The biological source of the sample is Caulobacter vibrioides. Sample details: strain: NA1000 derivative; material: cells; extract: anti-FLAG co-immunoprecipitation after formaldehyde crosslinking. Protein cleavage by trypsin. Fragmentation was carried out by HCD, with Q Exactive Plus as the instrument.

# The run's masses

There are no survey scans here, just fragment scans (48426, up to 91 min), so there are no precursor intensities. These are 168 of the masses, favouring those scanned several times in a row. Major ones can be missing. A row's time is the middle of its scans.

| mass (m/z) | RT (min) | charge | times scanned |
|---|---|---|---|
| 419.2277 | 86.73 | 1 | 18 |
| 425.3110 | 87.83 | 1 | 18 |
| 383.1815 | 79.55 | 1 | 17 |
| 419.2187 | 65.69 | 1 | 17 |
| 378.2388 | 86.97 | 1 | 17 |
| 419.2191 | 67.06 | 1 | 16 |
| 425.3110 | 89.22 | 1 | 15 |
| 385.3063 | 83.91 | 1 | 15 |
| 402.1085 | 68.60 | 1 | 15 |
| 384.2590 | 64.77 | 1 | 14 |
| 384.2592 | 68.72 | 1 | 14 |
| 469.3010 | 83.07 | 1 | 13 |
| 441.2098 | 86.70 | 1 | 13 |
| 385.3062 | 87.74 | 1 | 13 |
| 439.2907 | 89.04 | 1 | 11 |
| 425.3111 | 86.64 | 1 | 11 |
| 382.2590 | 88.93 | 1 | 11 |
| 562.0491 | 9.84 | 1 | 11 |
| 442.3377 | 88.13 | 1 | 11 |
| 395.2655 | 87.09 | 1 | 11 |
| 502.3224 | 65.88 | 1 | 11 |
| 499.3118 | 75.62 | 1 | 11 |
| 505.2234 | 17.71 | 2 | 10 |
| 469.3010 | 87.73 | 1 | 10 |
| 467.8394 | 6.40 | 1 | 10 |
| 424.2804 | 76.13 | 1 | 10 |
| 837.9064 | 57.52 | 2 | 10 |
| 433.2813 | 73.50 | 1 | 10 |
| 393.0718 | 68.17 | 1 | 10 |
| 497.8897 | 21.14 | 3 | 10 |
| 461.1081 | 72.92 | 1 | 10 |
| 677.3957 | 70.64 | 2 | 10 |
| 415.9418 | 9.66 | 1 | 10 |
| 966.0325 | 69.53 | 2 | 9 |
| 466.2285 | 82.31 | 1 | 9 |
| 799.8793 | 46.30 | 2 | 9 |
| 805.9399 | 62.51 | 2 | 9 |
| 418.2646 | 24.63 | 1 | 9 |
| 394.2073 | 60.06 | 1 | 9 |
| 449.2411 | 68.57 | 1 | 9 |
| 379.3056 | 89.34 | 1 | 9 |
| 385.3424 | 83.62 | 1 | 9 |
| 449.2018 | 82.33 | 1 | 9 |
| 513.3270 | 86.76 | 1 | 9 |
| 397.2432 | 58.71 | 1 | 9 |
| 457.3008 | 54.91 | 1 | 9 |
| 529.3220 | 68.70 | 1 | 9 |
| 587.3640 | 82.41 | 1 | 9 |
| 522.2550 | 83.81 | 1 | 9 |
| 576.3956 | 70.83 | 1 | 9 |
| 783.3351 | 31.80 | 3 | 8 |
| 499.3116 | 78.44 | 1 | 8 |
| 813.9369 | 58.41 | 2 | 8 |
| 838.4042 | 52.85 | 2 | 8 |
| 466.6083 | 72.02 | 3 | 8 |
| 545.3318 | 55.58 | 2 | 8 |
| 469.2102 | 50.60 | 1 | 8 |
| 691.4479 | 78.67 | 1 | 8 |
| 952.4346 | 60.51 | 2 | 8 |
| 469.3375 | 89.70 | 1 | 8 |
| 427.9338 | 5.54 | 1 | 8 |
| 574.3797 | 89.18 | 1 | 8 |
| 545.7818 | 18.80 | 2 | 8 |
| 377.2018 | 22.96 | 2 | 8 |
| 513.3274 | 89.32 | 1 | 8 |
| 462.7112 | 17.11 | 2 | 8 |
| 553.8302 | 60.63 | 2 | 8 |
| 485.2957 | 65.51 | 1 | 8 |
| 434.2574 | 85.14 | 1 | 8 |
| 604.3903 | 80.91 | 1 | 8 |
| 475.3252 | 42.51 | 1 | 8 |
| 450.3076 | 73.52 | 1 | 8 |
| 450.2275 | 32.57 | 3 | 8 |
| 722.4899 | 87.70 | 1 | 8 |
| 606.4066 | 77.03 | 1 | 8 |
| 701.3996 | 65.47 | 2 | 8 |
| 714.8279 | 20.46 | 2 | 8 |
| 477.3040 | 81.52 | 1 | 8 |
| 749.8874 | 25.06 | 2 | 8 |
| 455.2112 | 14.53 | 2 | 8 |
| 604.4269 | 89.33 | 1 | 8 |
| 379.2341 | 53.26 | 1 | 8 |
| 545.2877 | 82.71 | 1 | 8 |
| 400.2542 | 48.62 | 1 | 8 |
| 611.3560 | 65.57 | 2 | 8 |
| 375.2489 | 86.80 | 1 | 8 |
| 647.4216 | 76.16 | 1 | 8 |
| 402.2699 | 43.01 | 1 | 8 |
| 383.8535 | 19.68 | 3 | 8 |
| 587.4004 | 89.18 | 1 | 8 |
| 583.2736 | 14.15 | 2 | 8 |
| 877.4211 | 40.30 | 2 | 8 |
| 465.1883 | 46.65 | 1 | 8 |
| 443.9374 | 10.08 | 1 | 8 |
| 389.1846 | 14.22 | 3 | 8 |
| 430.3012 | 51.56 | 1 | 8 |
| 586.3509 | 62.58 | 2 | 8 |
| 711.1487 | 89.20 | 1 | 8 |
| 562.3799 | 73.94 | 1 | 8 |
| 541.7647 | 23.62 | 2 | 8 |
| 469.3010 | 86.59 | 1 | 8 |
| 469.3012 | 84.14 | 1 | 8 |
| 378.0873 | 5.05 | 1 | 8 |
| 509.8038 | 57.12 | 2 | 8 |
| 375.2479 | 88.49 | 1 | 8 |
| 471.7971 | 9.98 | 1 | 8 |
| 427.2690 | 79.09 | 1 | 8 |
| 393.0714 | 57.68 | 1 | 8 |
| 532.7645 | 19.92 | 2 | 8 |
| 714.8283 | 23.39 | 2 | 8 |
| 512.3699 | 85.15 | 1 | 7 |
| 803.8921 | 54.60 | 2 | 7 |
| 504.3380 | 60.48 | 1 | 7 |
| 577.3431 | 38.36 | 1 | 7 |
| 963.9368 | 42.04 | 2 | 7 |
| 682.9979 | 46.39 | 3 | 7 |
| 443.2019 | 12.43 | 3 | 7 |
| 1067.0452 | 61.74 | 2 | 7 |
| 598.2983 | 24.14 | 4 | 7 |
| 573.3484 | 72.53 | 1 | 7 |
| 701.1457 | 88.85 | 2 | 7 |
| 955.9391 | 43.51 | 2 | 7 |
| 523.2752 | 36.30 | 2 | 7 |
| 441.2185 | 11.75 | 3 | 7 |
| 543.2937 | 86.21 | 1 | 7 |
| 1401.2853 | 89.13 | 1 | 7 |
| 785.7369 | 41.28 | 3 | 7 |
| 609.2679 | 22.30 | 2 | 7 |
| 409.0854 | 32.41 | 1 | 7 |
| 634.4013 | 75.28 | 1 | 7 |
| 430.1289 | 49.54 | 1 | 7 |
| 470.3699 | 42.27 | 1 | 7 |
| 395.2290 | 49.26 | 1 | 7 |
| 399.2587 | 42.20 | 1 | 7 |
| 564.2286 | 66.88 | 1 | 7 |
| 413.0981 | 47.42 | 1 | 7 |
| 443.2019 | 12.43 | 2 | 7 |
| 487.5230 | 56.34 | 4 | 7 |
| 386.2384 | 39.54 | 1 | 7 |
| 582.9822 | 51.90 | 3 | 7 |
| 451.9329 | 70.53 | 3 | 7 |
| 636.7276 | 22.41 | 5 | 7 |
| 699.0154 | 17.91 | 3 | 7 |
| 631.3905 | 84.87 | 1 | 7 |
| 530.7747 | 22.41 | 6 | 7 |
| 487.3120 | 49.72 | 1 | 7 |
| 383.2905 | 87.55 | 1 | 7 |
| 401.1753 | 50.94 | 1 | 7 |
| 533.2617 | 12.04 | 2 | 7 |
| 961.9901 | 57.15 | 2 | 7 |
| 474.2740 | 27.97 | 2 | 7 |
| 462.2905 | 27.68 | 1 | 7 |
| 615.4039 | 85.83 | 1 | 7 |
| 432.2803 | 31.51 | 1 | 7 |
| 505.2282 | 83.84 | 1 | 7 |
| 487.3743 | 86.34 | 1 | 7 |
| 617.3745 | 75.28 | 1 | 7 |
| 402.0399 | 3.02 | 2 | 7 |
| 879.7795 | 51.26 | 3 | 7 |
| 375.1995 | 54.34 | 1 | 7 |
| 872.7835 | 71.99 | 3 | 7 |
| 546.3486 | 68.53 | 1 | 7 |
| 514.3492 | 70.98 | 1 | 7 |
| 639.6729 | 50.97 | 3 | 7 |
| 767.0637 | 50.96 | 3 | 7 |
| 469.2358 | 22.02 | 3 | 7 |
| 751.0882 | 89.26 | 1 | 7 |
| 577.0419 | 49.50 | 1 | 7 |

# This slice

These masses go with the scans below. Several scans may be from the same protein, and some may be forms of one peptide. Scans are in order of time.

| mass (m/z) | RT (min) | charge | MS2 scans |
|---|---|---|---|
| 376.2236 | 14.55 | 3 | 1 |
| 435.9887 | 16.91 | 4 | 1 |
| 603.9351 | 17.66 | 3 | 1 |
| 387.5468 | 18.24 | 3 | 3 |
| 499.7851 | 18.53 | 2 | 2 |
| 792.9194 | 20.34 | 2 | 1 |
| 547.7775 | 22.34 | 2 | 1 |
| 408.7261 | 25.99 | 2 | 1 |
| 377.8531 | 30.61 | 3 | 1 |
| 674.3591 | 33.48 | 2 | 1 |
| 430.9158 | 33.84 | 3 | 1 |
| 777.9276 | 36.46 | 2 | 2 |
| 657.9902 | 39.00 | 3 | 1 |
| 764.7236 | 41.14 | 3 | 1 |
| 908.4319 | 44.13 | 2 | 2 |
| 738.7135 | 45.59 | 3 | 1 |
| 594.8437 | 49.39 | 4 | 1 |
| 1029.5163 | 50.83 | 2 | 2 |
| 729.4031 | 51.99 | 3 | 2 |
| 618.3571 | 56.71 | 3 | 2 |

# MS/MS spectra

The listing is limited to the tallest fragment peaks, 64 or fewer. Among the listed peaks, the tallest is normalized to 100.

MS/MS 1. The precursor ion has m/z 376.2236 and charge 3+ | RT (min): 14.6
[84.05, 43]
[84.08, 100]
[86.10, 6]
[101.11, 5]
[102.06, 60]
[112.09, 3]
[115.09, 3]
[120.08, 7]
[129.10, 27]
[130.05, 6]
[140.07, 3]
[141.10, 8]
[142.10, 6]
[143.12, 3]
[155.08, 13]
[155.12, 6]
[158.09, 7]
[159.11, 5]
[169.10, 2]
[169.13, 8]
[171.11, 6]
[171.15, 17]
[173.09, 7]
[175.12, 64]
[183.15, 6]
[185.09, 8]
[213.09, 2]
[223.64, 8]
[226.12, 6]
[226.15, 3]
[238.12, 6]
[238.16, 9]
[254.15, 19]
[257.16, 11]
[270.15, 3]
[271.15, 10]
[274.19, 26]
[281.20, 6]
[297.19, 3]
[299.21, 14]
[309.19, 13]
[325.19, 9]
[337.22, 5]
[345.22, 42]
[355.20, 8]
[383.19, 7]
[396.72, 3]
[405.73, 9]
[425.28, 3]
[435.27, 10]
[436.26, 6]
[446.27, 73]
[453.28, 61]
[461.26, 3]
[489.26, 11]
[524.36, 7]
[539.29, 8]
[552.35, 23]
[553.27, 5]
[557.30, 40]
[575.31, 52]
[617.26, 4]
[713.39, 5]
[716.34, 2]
Putative peptide: KVAPGVETAVR
Estimated probability: 99%
Protein: Phosphoglycerate kinase (pgk, B8H4J9)
Marked peaks: 84.05 = E-18 immonium, 84.08 = K-17 immonium, 101.11 = a(1), 102.06 = E immonium, 112.09 = R-17 immonium, 141.10 = b(3)-18^2, 143.12 = VA-28 internal, 155.08 = PG internal, 158.09 = y(1)-17, 169.10 = AP internal, 171.11 = VA internal, 173.09 = TA internal, 175.12 = y(1), 223.64 = y(4)^2, 226.12 = APG internal, 254.15 = PGV internal, 257.16 = y(2)-17, 274.19 = y(2), 281.20 = b(3)-18, 299.21 = b(3), 325.19 = VAPG internal, 345.22 = y(3), 383.19 = PGVE internal, 405.73 = y(8)-18^2, 425.28 = a(5), 435.27 = b(5)-18, 436.26 = b(5)-17, 446.27 = y(4), 453.28 = b(5), 524.36 = a(6), 552.35 = b(6), 557.30 = y(5)-18, 575.31 = y(5), 713.39 = y(7)-18

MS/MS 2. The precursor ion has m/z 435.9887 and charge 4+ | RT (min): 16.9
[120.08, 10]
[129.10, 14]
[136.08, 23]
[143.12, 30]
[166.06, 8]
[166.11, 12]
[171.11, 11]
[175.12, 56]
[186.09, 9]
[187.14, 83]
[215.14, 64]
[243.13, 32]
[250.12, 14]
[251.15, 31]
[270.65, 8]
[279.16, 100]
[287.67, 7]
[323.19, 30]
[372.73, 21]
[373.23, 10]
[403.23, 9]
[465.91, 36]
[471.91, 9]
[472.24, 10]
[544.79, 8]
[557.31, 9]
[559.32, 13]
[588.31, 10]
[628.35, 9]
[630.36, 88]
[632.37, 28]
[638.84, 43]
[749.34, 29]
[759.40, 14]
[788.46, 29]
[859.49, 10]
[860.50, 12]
Putative peptide: TLIHTSSEQVASGVRR
Estimated probability: 99%
Protein: Methyl-accepting chemotaxis protein (CCNA_03247, A0A0H3CEE6)
Marked peaks: 143.12 = VA-28 internal, 166.11 = y(2)^2, 171.11 = VA internal, 175.12 = y(1), 187.14 = a(2), 215.14 = b(2), 251.15 = IH internal, 279.16 = y(5)-17^2, 287.67 = y(5)^2, 323.19 = y(6)^2, 372.73 = y(7)^2, 471.91 = y(13)^3, 472.24 = y(13)^3 isotope, 544.79 = y(10)^2, 557.31 = y(5)-17, 588.31 = y(11)^2, 628.35 = y(6)-17, 638.84 = y(12)^2

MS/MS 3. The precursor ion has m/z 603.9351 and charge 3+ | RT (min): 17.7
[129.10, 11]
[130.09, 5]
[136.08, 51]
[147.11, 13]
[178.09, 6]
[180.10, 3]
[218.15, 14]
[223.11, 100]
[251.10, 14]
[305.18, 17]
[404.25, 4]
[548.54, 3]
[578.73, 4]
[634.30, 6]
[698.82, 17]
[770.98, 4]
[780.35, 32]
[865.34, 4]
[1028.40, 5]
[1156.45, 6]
Putative peptide: SYYEGRDEYDQVSAK
Estimated probability: 99%
Protein: Methyl-accepting chemotaxis protein (CCNA_03247, A0A0H3CEE6)
Marked peaks: 129.10 = y(1)-18, 130.09 = y(1)-17, 136.08 = Y immonium, 147.11 = y(1), 218.15 = y(2), 223.11 = a(2), 251.10 = b(2), 305.18 = y(3), 404.25 = y(4), 634.30 = y(11)^2, 698.82 = y(12)^2, 780.35 = y(13)^2

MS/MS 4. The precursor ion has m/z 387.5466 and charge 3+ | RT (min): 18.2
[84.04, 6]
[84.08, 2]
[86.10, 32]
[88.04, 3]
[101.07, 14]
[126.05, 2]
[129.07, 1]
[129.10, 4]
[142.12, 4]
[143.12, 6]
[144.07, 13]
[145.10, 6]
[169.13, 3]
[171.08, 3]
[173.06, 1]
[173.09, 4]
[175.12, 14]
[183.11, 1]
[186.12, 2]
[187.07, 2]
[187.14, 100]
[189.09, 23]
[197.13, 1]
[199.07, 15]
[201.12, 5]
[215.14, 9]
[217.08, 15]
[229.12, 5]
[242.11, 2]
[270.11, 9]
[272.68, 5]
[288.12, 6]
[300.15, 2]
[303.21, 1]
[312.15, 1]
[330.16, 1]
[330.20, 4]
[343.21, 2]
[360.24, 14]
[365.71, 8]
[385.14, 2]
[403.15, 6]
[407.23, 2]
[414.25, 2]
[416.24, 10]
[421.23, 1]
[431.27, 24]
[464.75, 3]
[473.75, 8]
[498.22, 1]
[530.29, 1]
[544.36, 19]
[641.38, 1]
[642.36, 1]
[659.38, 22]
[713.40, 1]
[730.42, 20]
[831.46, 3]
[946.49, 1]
Putative peptide: TLDTADLAGKR
Estimated probability: 99%
Protein: Phosphoglycerate kinase (pgk, B8H4J9)
Marked peaks: 84.08 = K-17 immonium, 86.10 = L/I immonium, 88.04 = D immonium, 101.07 = AG-28 internal, 129.07 = AG internal, 145.10 = TA-28 internal, 173.09 = TA internal, 175.12 = y(1), 186.12 = GK internal, 187.07 = AD internal, 187.14 = a(2), 189.09 = DT-28 internal, 197.13 = b(2)-18, 199.07 = DT-18 internal, 201.12 = LD-28 internal, 215.14 = b(2), 217.08 = DT internal, 229.12 = LD internal, 270.11 = DTA-18 internal, 272.68 = y(5)^2, 288.12 = DTA internal, 300.15 = ADL internal, 303.21 = y(2), 312.15 = b(3)-18, 330.16 = b(3), 330.20 = y(6)^2, 343.21 = y(3)-17, 360.24 = y(3), 365.71 = y(7)^2, 403.15 = DTAD internal, 407.23 = y(8)-18^2, 414.25 = y(4)-17, 416.24 = y(8)^2, 431.27 = y(4), 464.75 = y(9)-18^2, 473.75 = y(9)^2, 530.29 = y(10)^2, 544.36 = y(5), 641.38 = y(6)-18, 642.36 = y(6)-17, 659.38 = y(6), 730.42 = y(7), 831.46 = y(8), 946.49 = y(9)

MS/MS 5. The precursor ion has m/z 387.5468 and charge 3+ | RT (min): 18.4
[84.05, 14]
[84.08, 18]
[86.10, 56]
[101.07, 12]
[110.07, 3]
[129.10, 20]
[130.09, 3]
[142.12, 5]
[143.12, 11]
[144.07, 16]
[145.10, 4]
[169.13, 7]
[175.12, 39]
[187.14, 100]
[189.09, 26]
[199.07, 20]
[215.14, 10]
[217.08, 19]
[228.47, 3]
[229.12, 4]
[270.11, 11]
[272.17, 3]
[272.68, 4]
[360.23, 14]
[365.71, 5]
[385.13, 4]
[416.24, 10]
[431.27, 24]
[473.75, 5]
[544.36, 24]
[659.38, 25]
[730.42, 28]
The same precursor as scan 4 and at about the same time. The peaks in common include that scan's y(4), y(5), y(5)^2, y(6), y(7), y(7)^2, y(8)^2 and y(9)^2.
Putative peptide: TLDTADLAGKR
Estimated probability: 99%
Protein: Phosphoglycerate kinase (pgk, B8H4J9)
Marked peaks: 84.08 = K-17 immonium, 86.10 = L/I immonium, 175.12 = y(1), 187.14 = a(2), 189.09 = DT-28 internal, 199.07 = DT-18 internal, 215.14 = b(2), 217.08 = DT internal, 229.12 = LD internal, 272.68 = y(5)^2, 360.23 = y(3), 365.71 = y(7)^2, 416.24 = y(8)^2, 431.27 = y(4), 473.75 = y(9)^2, 544.36 = y(5), 659.38 = y(6), 730.42 = y(7)

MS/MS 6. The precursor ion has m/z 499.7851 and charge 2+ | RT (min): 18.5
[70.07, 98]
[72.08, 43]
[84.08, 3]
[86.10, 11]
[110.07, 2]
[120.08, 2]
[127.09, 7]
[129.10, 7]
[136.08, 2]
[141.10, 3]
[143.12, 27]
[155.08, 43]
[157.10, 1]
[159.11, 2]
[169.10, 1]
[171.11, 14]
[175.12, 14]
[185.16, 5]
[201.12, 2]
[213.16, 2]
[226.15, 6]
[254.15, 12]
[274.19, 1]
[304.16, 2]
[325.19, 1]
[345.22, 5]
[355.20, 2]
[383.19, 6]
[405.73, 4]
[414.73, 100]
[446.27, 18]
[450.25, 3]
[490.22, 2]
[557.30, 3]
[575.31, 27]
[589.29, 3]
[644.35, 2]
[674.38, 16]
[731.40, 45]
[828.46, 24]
Relative to scan 1, the neutral mass is about 128.09 Da lighter. Recurring here: that scan's y(1), y(2), y(3), y(4) and y(5). Shifted by that mass: that scan's b(3) to 171.11 (b(2) here), b(5) to 325.19 (b(4) here).
Putative peptide: VAPGVETAVR
Estimated probability: 99%
Protein: Phosphoglycerate kinase (pgk, B8H4J9)
Marked peaks: 70.07 = P immonium, 72.08 = V immonium, 127.09 = PG-28 internal, 129.10 = GV-28 internal, 141.10 = AP-28 internal, 143.12 = a(2), 155.08 = PG internal, 157.10 = GV internal, 169.10 = AP internal, 171.11 = b(2), 175.12 = y(1), 254.15 = PGV internal, 274.19 = y(2), 325.19 = b(4), 345.22 = y(3), 383.19 = PGVE internal, 405.73 = y(8)-18^2, 414.73 = y(8)^2, 446.27 = y(4), 450.25 = y(9)^2, 557.30 = y(5)-18, 575.31 = y(5), 674.38 = y(6), 731.40 = y(7), 828.46 = y(8)

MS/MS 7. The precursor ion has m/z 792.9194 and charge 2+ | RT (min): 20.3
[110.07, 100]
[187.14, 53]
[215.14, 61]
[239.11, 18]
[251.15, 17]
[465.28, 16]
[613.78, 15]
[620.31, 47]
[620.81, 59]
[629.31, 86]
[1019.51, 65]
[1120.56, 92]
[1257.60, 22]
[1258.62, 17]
Putative peptide: TLIHTSSEQVASGVR
Estimated probability: 90%
Protein: Methyl-accepting chemotaxis protein (CCNA_03247, A0A0H3CEE6)
Marked peaks: 110.07 = H immonium, 187.14 = a(2), 215.14 = b(2), 239.11 = HT internal, 251.15 = IH internal, 465.28 = b(4), 620.31 = y(12)-18^2, 620.81 = y(12)-18^2 isotope, 629.31 = y(12)^2, 1019.51 = y(10), 1120.56 = y(11), 1257.60 = y(12)

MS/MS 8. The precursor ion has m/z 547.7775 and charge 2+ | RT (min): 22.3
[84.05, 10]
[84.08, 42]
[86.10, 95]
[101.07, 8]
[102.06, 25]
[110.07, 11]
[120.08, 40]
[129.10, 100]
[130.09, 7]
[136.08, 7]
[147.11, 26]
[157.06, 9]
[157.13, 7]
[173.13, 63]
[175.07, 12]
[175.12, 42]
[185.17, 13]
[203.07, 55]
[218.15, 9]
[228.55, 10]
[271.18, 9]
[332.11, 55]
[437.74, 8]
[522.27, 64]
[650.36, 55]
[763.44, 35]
Putative peptide: SDELKAFER
Estimated probability: 99%
Protein: Old yellow enzyme (OYE)-family NADH:flavin oxidoreductase (CCNA_02213, A0A0H3C8H7)
Marked peaks: 84.05 = E-18 immonium, 84.08 = K-17 immonium, 86.10 = L/I immonium, 102.06 = E immonium, 120.08 = F immonium, 175.07 = a(2), 175.12 = y(1), 203.07 = b(2), 332.11 = b(3), 437.74 = y(7)-18^2, 522.27 = y(4), 650.36 = y(5), 763.44 = y(6)

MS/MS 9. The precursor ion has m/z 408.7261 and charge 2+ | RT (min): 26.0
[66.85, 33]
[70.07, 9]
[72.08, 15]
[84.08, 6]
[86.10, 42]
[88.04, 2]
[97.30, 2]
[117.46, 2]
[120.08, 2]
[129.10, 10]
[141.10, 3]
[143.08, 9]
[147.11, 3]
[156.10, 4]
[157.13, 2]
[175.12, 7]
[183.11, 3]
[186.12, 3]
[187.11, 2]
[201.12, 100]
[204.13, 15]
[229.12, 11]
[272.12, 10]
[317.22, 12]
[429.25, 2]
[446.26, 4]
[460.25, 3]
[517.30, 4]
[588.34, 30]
Putative peptide: DIAAELGK
Estimated probability: 99%
Protein: DUF3606 domain-containing protein (CCNA_00428, A0A0H3C5V9)
Marked peaks: 84.08 = K-17 immonium, 86.10 = L/I immonium, 88.04 = a(1), 129.10 = y(1)-18, 143.08 = AA internal, 147.11 = y(1), 186.12 = y(2)-18, 187.11 = y(2)-17, 201.12 = a(2), 204.13 = y(2), 229.12 = b(2), 272.12 = AAE internal, 317.22 = y(3), 446.26 = y(4), 517.30 = y(5), 588.34 = y(6)

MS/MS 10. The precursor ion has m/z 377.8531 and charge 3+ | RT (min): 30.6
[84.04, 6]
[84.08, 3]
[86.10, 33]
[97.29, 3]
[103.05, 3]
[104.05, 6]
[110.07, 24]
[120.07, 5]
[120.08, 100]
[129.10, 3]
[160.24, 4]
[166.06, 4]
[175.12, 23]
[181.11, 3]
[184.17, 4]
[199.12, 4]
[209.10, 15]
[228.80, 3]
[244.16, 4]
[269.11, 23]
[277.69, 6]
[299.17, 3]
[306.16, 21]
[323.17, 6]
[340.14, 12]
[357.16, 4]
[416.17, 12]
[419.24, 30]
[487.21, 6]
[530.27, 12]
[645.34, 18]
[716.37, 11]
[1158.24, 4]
Putative peptide: FMHAPELMR
Estimated probability: 99%
Protein: UDP-N-acetylglucosamine 1-carboxyvinyltransferase (murA, B8GZB1)
Marked peaks: 84.04 = E-18 immonium, 86.10 = L/I immonium, 104.05 = M immonium, 110.07 = H immonium, 120.08 = F immonium, 175.12 = y(1), 181.11 = HA-28 internal, 209.10 = HA internal, 269.11 = MH internal, 306.16 = y(2), 323.17 = y(5)^2, 340.14 = MHA internal, 357.16 = b(6)^2, 416.17 = b(3), 419.24 = y(3), 487.21 = b(4), 530.27 = y(4)-18, 645.34 = y(5), 716.37 = y(6)

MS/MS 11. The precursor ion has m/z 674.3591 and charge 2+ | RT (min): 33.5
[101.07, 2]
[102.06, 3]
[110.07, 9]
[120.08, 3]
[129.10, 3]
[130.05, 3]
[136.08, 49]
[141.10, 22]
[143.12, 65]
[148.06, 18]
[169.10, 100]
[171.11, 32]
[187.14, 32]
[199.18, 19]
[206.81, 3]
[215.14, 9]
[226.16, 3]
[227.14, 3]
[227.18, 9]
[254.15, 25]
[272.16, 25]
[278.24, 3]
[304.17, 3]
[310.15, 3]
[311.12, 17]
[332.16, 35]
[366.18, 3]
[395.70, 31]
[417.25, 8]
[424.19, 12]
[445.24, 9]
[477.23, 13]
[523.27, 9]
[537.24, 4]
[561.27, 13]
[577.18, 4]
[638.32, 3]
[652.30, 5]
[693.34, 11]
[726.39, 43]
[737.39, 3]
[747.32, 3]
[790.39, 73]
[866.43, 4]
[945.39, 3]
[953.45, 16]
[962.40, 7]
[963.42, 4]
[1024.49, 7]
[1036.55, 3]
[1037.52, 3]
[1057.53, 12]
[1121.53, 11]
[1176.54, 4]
Putative peptide: LLPAYPGVSM[+15.9949]QR
Estimated probability: 99%
Protein: Phosphoglycerate kinase (pgk, B8H4J9)
Marked peaks: 101.07 = Q immonium, 136.08 = Y immonium, 199.18 = a(2), 227.18 = b(2), 254.15 = PGV internal, 332.16 = PAY internal, 395.70 = y(7)^2, 445.24 = LPAY internal, 477.23 = y(8)^2, 537.24 = y(4), 561.27 = y(10)^2, 693.34 = y(6), 726.39 = y(7)-64, 790.39 = y(7), 953.45 = y(8), 1024.49 = y(9), 1121.53 = y(10)

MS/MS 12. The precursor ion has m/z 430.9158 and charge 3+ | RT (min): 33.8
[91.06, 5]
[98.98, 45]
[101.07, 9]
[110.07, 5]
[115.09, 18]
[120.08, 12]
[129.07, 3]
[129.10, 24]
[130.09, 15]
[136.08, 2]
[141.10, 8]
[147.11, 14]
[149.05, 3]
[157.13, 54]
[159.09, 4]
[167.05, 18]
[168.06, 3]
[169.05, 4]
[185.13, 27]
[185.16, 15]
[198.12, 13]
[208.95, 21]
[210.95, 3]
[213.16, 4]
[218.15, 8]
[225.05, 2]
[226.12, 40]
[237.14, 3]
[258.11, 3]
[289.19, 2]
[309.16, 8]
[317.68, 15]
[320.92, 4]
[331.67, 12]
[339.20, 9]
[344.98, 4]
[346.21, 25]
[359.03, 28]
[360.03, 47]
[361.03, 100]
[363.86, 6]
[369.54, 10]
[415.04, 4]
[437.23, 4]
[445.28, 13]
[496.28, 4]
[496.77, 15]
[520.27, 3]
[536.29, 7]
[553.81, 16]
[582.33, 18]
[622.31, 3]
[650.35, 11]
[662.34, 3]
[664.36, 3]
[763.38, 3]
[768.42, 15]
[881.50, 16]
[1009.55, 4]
Putative peptide: IAPQLWHVGAAK
Estimated probability: 99%
Protein: Old yellow enzyme (OYE)-family NADH:flavin oxidoreductase (CCNA_02213, A0A0H3C8H7)
Marked peaks: 101.07 = Q immonium, 110.07 = H immonium, 129.10 = y(1)-18, 130.09 = y(1)-17, 147.11 = y(1), 157.13 = a(2), 159.09 = W immonium, 185.13 = b(2), 218.15 = y(2), 289.19 = y(3), 339.20 = PQL internal, 346.21 = y(4), 369.54 = y(10)^3, 437.23 = LWH internal, 496.77 = y(9)-17^2, 553.81 = y(10)^2, 582.33 = y(6), 662.34 = PQLWH internal, 768.42 = y(7), 881.50 = y(8), 1009.55 = y(9)

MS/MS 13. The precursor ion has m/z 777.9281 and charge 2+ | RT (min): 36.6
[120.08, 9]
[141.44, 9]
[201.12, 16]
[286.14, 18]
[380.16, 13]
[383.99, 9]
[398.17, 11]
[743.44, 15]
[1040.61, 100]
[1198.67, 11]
Putative peptide: VEGAGTPTVTITGVPR
Estimated probability: 90%
Protein: UDP-N-acetylglucosamine 1-carboxyvinyltransferase (murA, B8GZB1)
Marked peaks: 201.12 = a(2), 286.14 = b(3), 743.44 = y(7), 1040.61 = y(10), 1198.67 = y(12)

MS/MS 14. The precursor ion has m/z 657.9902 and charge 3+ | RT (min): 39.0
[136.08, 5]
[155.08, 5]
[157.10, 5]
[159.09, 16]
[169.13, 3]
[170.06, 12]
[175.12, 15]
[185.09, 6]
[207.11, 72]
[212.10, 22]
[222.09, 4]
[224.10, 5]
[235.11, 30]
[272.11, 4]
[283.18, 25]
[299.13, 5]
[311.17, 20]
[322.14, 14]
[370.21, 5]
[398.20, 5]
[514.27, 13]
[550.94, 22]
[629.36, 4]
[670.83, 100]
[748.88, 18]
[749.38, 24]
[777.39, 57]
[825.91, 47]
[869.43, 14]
Putative peptide: SFSPGGVPTDEVAAYYRR
Estimated probability: 90%
Protein: Old yellow enzyme (OYE)-family NADH:flavin oxidoreductase (CCNA_02213, A0A0H3C8H7)
Marked peaks: 136.08 = Y immonium, 155.08 = PG internal, 157.10 = GV internal, 175.12 = y(1), 185.09 = SP internal, 207.11 = a(2), 212.10 = PGG internal, 235.11 = b(2), 299.13 = SPGG internal, 311.17 = PGGV internal, 322.14 = b(3), 514.27 = y(8)^2, 550.94 = y(15)^3, 670.83 = y(11)^2, 748.88 = y(13)^2, 749.38 = y(13)^2 isotope, 777.39 = y(14)^2, 825.91 = y(15)^2, 869.43 = y(16)^2

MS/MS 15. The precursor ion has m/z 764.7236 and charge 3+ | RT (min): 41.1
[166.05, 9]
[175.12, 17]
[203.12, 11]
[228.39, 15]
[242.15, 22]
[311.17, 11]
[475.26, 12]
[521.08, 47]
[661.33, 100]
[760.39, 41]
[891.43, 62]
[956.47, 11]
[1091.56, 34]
Putative peptide: LQETTTATQQVTVMVGETAQR
Estimated probability: 90%
Protein: Methyl-accepting chemotaxis protein (CCNA_03247, A0A0H3CEE6)
Marked peaks: 175.12 = y(1), 242.15 = b(2), 475.26 = y(4), 661.33 = y(6), 760.39 = y(7), 891.43 = y(8), 956.47 = b(9)-18, 1091.56 = y(10)

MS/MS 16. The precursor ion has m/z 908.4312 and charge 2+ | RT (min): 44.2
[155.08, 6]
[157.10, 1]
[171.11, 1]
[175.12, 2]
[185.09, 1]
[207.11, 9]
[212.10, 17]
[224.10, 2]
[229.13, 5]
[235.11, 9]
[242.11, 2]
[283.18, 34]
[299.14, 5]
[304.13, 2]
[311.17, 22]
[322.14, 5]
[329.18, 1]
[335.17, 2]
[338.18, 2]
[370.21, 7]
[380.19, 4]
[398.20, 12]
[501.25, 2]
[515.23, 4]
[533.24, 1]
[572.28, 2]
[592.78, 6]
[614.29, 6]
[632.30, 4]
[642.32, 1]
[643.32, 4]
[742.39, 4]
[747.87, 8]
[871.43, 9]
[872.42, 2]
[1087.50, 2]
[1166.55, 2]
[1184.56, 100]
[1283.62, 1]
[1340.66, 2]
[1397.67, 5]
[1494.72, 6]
Compared with scan 14, this peptide measures about 156.10 Da lighter. The peaks in common include that scan's b(2), b(3) and y(1). Moved by the same mass, divided by the ion's charge: scan 14's y(11)^2 to 592.78 (y(10)^2 here), y(15)^2 to 747.87 (y(14)^2 here).
Putative peptide: SFSPGGVPTDEVAAYYR
Estimated probability: 99%
Protein: Old yellow enzyme (OYE)-family NADH:flavin oxidoreductase (CCNA_02213, A0A0H3C8H7)
Marked peaks: 155.08 = PG internal, 157.10 = GV internal, 171.11 = VA internal, 175.12 = y(1), 185.09 = SP internal, 207.11 = a(2), 212.10 = PGG internal, 224.10 = SPG-18 internal, 235.11 = b(2), 242.11 = SPG internal, 299.14 = SPGG internal, 304.13 = b(3)-18, 311.17 = PGGV internal, 322.14 = b(3), 338.18 = y(2), 501.25 = y(3), 515.23 = b(6)-18, 533.24 = b(6), 572.28 = y(4), 592.78 = y(10)^2, 614.29 = b(7)-18, 632.30 = b(7), 642.32 = y(11)^2, 643.32 = y(5), 742.39 = y(6), 747.87 = y(14)^2, 871.43 = y(7), 1087.50 = y(9), 1166.55 = y(10)-18, 1184.56 = y(10), 1283.62 = y(11), 1340.66 = y(12), 1397.67 = y(13), 1494.72 = y(14)

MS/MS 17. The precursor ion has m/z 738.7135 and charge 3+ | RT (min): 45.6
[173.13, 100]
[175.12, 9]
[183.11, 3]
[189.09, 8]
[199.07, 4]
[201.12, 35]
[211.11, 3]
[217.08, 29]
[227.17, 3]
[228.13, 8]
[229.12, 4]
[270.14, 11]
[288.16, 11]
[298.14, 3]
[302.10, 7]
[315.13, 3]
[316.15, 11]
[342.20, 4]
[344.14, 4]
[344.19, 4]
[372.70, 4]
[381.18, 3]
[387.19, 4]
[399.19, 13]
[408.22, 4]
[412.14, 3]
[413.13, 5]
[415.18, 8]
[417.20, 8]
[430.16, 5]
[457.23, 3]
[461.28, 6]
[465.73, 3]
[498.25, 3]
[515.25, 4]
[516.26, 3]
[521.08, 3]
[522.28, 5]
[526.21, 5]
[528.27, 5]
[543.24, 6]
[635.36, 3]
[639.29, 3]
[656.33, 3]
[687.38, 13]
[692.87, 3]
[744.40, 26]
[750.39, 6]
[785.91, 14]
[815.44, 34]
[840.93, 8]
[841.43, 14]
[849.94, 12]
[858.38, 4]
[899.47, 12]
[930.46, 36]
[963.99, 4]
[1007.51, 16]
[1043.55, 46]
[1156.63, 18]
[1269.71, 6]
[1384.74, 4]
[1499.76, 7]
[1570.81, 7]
Putative peptide: SLSEVQADDLILDAGPESAKR
Estimated probability: 99%
Protein: Phosphoglycerate kinase (pgk, B8H4J9)
Marked peaks: 173.13 = a(2), 175.12 = y(1), 183.11 = b(2)-18, 189.09 = SE-28 internal, 199.07 = SE-18 internal, 201.12 = b(2), 211.11 = EV-18 internal, 217.08 = SE internal, 227.17 = LI internal, 228.13 = VQ internal, 229.12 = EV internal, 270.14 = b(3)-18, 288.16 = b(3), 298.14 = SEV-18 internal, 302.10 = ADD internal, 315.13 = QAD internal, 316.15 = SEV internal, 342.20 = DLI internal, 344.14 = DDL internal, 344.19 = y(6)^2, 372.70 = y(7)^2, 399.19 = b(4)-18, 408.22 = y(8)^2, 415.18 = ADDL internal, 417.20 = b(4), 430.16 = QADD internal, 457.23 = DDLI internal, 461.28 = y(4), 465.73 = y(9)^2, 498.25 = b(5)-18, 516.26 = b(5), 522.28 = y(10)^2, 635.36 = y(12)^2, 687.38 = y(6), 692.87 = y(13)^2, 744.40 = y(7), 750.39 = y(14)^2, 785.91 = y(15)^2, 815.44 = y(8), 840.93 = y(16)-18^2, 841.43 = y(16)-17^2, 849.94 = y(16)^2, 899.47 = y(17)^2, 930.46 = y(9), 963.99 = y(18)^2, 1007.51 = y(19)^2, 1043.55 = y(10), 1156.63 = y(11), 1269.71 = y(12), 1384.74 = y(13), 1499.76 = y(14), 1570.81 = y(15)

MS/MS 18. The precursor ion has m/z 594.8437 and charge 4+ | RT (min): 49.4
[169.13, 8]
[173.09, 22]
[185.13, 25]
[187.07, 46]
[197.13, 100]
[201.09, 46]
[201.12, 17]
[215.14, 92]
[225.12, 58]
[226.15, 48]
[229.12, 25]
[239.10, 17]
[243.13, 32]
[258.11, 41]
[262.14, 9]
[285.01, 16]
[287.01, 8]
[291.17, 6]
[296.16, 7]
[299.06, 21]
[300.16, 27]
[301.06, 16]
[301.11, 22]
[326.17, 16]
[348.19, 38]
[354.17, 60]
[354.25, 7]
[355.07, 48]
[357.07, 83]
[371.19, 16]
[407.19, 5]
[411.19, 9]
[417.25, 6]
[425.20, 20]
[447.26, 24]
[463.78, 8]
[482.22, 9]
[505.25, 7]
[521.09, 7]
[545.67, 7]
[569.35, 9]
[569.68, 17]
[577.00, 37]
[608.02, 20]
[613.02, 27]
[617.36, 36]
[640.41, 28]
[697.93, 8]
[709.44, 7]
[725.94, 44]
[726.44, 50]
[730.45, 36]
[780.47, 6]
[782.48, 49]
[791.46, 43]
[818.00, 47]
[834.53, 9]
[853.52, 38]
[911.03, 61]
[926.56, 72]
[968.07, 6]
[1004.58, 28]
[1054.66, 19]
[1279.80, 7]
Putative peptide: ELEALDAALGNPKKPVIGIVGGSK
Estimated probability: 99%
Protein: Phosphoglycerate kinase (pgk, B8H4J9)
Marked peaks: 169.13 = PV-28 internal, 173.09 = EA-28 internal, 185.13 = AL internal, 187.07 = DA internal, 197.13 = PV internal, 201.09 = EA internal, 201.12 = LD-28 internal, 215.14 = a(2), 225.12 = b(2)-18, 226.15 = PK internal, 229.12 = LD internal, 243.13 = b(2), 258.11 = DAA internal, 291.17 = y(3), 300.16 = ALD internal, 348.19 = y(4), 354.17 = b(3)-18, 354.25 = PKK internal, 371.19 = ALDA internal, 425.20 = b(4)-18, 447.26 = y(5), 463.78 = y(10)^2, 545.67 = y(17)^3, 569.35 = y(18)^3, 569.68 = y(18)^3 isotope, 617.36 = y(7), 640.41 = y(13)^2, 725.94 = y(15)^2, 726.44 = y(15)^2 isotope, 730.45 = y(8), 782.48 = y(16)^2, 818.00 = y(17)^2, 853.52 = y(18)^2, 911.03 = y(19)^2, 926.56 = y(10), 1054.66 = y(11), 1279.80 = y(13)

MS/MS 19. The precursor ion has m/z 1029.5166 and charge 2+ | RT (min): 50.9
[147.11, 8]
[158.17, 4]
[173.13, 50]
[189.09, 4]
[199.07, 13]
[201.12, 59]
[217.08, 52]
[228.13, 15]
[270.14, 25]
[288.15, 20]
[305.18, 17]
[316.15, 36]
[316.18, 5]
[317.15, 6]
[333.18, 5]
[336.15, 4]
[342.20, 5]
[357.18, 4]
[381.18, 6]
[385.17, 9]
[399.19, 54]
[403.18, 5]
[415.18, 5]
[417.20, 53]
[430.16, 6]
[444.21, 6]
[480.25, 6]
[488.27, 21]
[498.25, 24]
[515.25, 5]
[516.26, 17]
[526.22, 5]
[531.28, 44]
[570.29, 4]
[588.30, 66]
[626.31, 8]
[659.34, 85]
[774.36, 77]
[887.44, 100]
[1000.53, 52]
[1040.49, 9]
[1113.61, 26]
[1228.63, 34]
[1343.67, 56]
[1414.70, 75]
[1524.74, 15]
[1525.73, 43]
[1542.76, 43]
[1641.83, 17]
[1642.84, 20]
Relative to scan 17, the neutral mass is about 156.10 Da lighter. Shared peaks include that scan's b(2), b(3), b(4) and b(5). Moved by the same mass: scan 17's y(4) to 305.18 (y(3) here), y(6) to 531.28 (y(5) here), y(7) to 588.30 (y(6) here), y(8) to 659.34 (y(7) here), y(9) to 774.36 (y(8) here).
Putative peptide: SLSEVQADDLILDAGPESAK
Estimated probability: 99%
Protein: Phosphoglycerate kinase (pgk, B8H4J9)
Marked peaks: 147.11 = y(1), 173.13 = a(2), 189.09 = SE-28 internal, 199.07 = SE-18 internal, 201.12 = b(2), 217.08 = SE internal, 228.13 = VQ internal, 270.14 = b(3)-18, 288.15 = b(3), 305.18 = y(3), 316.15 = SEV internal, 342.20 = DLI internal, 357.18 = EVQ internal, 385.17 = PESA internal, 399.19 = b(4)-18, 415.18 = ADDL internal, 417.20 = b(4), 430.16 = QADD internal, 444.21 = SEVQ internal, 488.27 = a(5), 498.25 = b(5)-18, 516.26 = b(5), 531.28 = y(5), 570.29 = y(6)-18, 588.30 = y(6), 626.31 = b(6)-18, 659.34 = y(7), 774.36 = y(8), 887.44 = y(9), 1000.53 = y(10), 1040.49 = b(10)-18, 1113.61 = y(11), 1228.63 = y(12), 1343.67 = y(13), 1414.70 = y(14), 1524.74 = y(15)-18, 1525.73 = y(15)-17, 1542.76 = y(15), 1641.83 = y(16), 1642.84 = y(16) isotope

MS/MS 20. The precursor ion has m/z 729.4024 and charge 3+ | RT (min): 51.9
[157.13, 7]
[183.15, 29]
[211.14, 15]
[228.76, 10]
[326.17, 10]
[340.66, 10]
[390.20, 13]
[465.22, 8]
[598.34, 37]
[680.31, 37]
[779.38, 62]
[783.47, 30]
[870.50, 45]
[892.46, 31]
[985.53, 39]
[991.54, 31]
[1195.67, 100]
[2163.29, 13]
Putative peptide: HAQQSQVLVPLDSPGIEIVR
Estimated probability: 90%
Protein: Acyl-CoA dehydrogenase (CCNA_00726, A0A0H3C5E8)
Marked peaks: 183.15 = PL-28 internal, 211.14 = PL internal, 326.17 = PLD internal, 340.66 = b(6)^2, 390.20 = b(7)^2, 465.22 = b(4), 598.34 = y(11)^2, 680.31 = b(6), 779.38 = b(7), 783.47 = y(7), 870.50 = y(8), 892.46 = b(8), 985.53 = y(9), 991.54 = b(9), 1195.67 = y(11)

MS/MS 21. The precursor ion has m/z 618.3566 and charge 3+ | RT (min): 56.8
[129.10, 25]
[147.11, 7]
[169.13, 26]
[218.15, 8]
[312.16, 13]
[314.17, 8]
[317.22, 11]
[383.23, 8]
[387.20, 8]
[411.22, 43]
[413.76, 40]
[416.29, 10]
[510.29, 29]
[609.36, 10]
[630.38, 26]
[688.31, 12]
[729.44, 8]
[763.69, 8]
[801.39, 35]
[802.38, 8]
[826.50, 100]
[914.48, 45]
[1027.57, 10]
Putative peptide: AKAAGC[+57.0215]ELLLPVDVVVAK
Estimated probability: 99%
Protein: Phosphoglycerate kinase (pgk, B8H4J9)
Marked peaks: 129.10 = y(1)-18, 147.11 = y(1), 218.15 = y(2), 312.16 = PVD internal, 314.17 = VDV internal, 317.22 = y(3), 411.22 = PVDV internal, 413.76 = y(8)^2, 416.29 = y(4), 510.29 = PVDVV internal, 609.36 = PVDVVV internal, 630.38 = y(6), 688.31 = b(7), 729.44 = y(7), 801.39 = b(8), 826.50 = y(8), 914.48 = b(9), 1027.57 = b(10)

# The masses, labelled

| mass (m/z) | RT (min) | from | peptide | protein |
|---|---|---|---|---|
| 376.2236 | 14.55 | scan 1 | KVAPGVETAVR | pgk |
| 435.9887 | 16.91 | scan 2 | TLIHTSSEQVASGVRR | Methyl-accepting chemotaxis protein (A0A0H3CEE6) |
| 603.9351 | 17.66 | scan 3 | SYYEGRDEYDQVSAK | Methyl-accepting chemotaxis protein (A0A0H3CEE6) |
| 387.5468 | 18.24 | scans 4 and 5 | TLDTADLAGKR | pgk |
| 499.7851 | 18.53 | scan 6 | VAPGVETAVR | pgk |
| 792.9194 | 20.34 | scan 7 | TLIHTSSEQVASGVR | Methyl-accepting chemotaxis protein (A0A0H3CEE6) |
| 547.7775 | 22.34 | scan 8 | SDELKAFER | Old yellow enzyme (OYE)-family NADH:flavin oxidoreductase (A0A0H3C8H7) |
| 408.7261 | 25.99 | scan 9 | DIAAELGK | DUF3606 domain-containing protein (A0A0H3C5V9) |
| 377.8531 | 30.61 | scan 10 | FMHAPELMR | murA |
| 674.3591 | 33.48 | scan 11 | LLPAYPGVSM[+15.9949]QR | pgk |
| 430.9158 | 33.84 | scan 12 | IAPQLWHVGAAK | Old yellow enzyme (OYE)-family NADH:flavin oxidoreductase (A0A0H3C8H7) |
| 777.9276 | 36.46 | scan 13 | VEGAGTPTVTITGVPR | murA |
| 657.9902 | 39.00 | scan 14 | SFSPGGVPTDEVAAYYRR | Old yellow enzyme (OYE)-family NADH:flavin oxidoreductase (A0A0H3C8H7) |
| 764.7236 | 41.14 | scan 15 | LQETTTATQQVTVMVGETAQR | Methyl-accepting chemotaxis protein (A0A0H3CEE6) |
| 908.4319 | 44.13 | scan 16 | SFSPGGVPTDEVAAYYR | Old yellow enzyme (OYE)-family NADH:flavin oxidoreductase (A0A0H3C8H7) |
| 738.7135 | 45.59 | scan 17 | SLSEVQADDLILDAGPESAKR | pgk |
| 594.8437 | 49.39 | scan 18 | ELEALDAALGNPKKPVIGIVGGSK | pgk |
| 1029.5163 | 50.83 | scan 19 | SLSEVQADDLILDAGPESAK | pgk |
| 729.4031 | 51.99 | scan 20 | HAQQSQVLVPLDSPGIEIVR | Acyl-CoA dehydrogenase (A0A0H3C5E8) |
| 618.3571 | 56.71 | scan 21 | AKAAGC[+57.0215]ELLLPVDVVVAK | pgk |

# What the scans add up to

- Scans 1, 4, 5, 6, 11, 17, 18, 19 and 21: 8 peptides of Phosphoglycerate kinase (pgk, B8H4J9). These scans cover residues 5-15, 162-197 and 253-302 of its 396 residues.
- Scans 2, 3, 7 and 15: 4 peptides of Methyl-accepting chemotaxis protein (CCNA_03247, A0A0H3CEE6). These scans cover residues 86-100, 375-395 and 492-507 of its 613 residues.
- Scans 8, 12, 14 and 16: 4 peptides of Old yellow enzyme (OYE)-family NADH:flavin oxidoreductase (CCNA_02213, A0A0H3C8H7). These scans cover residues 29-46, 99-110 and 348-356 of its 363 residues.
- Scans 10 and 13: 2 peptides of UDP-N-acetylglucosamine 1-carboxyvinyltransferase (murA, B8GZB1). These scans cover residues 210-225 and 337-345 of its 429 residues.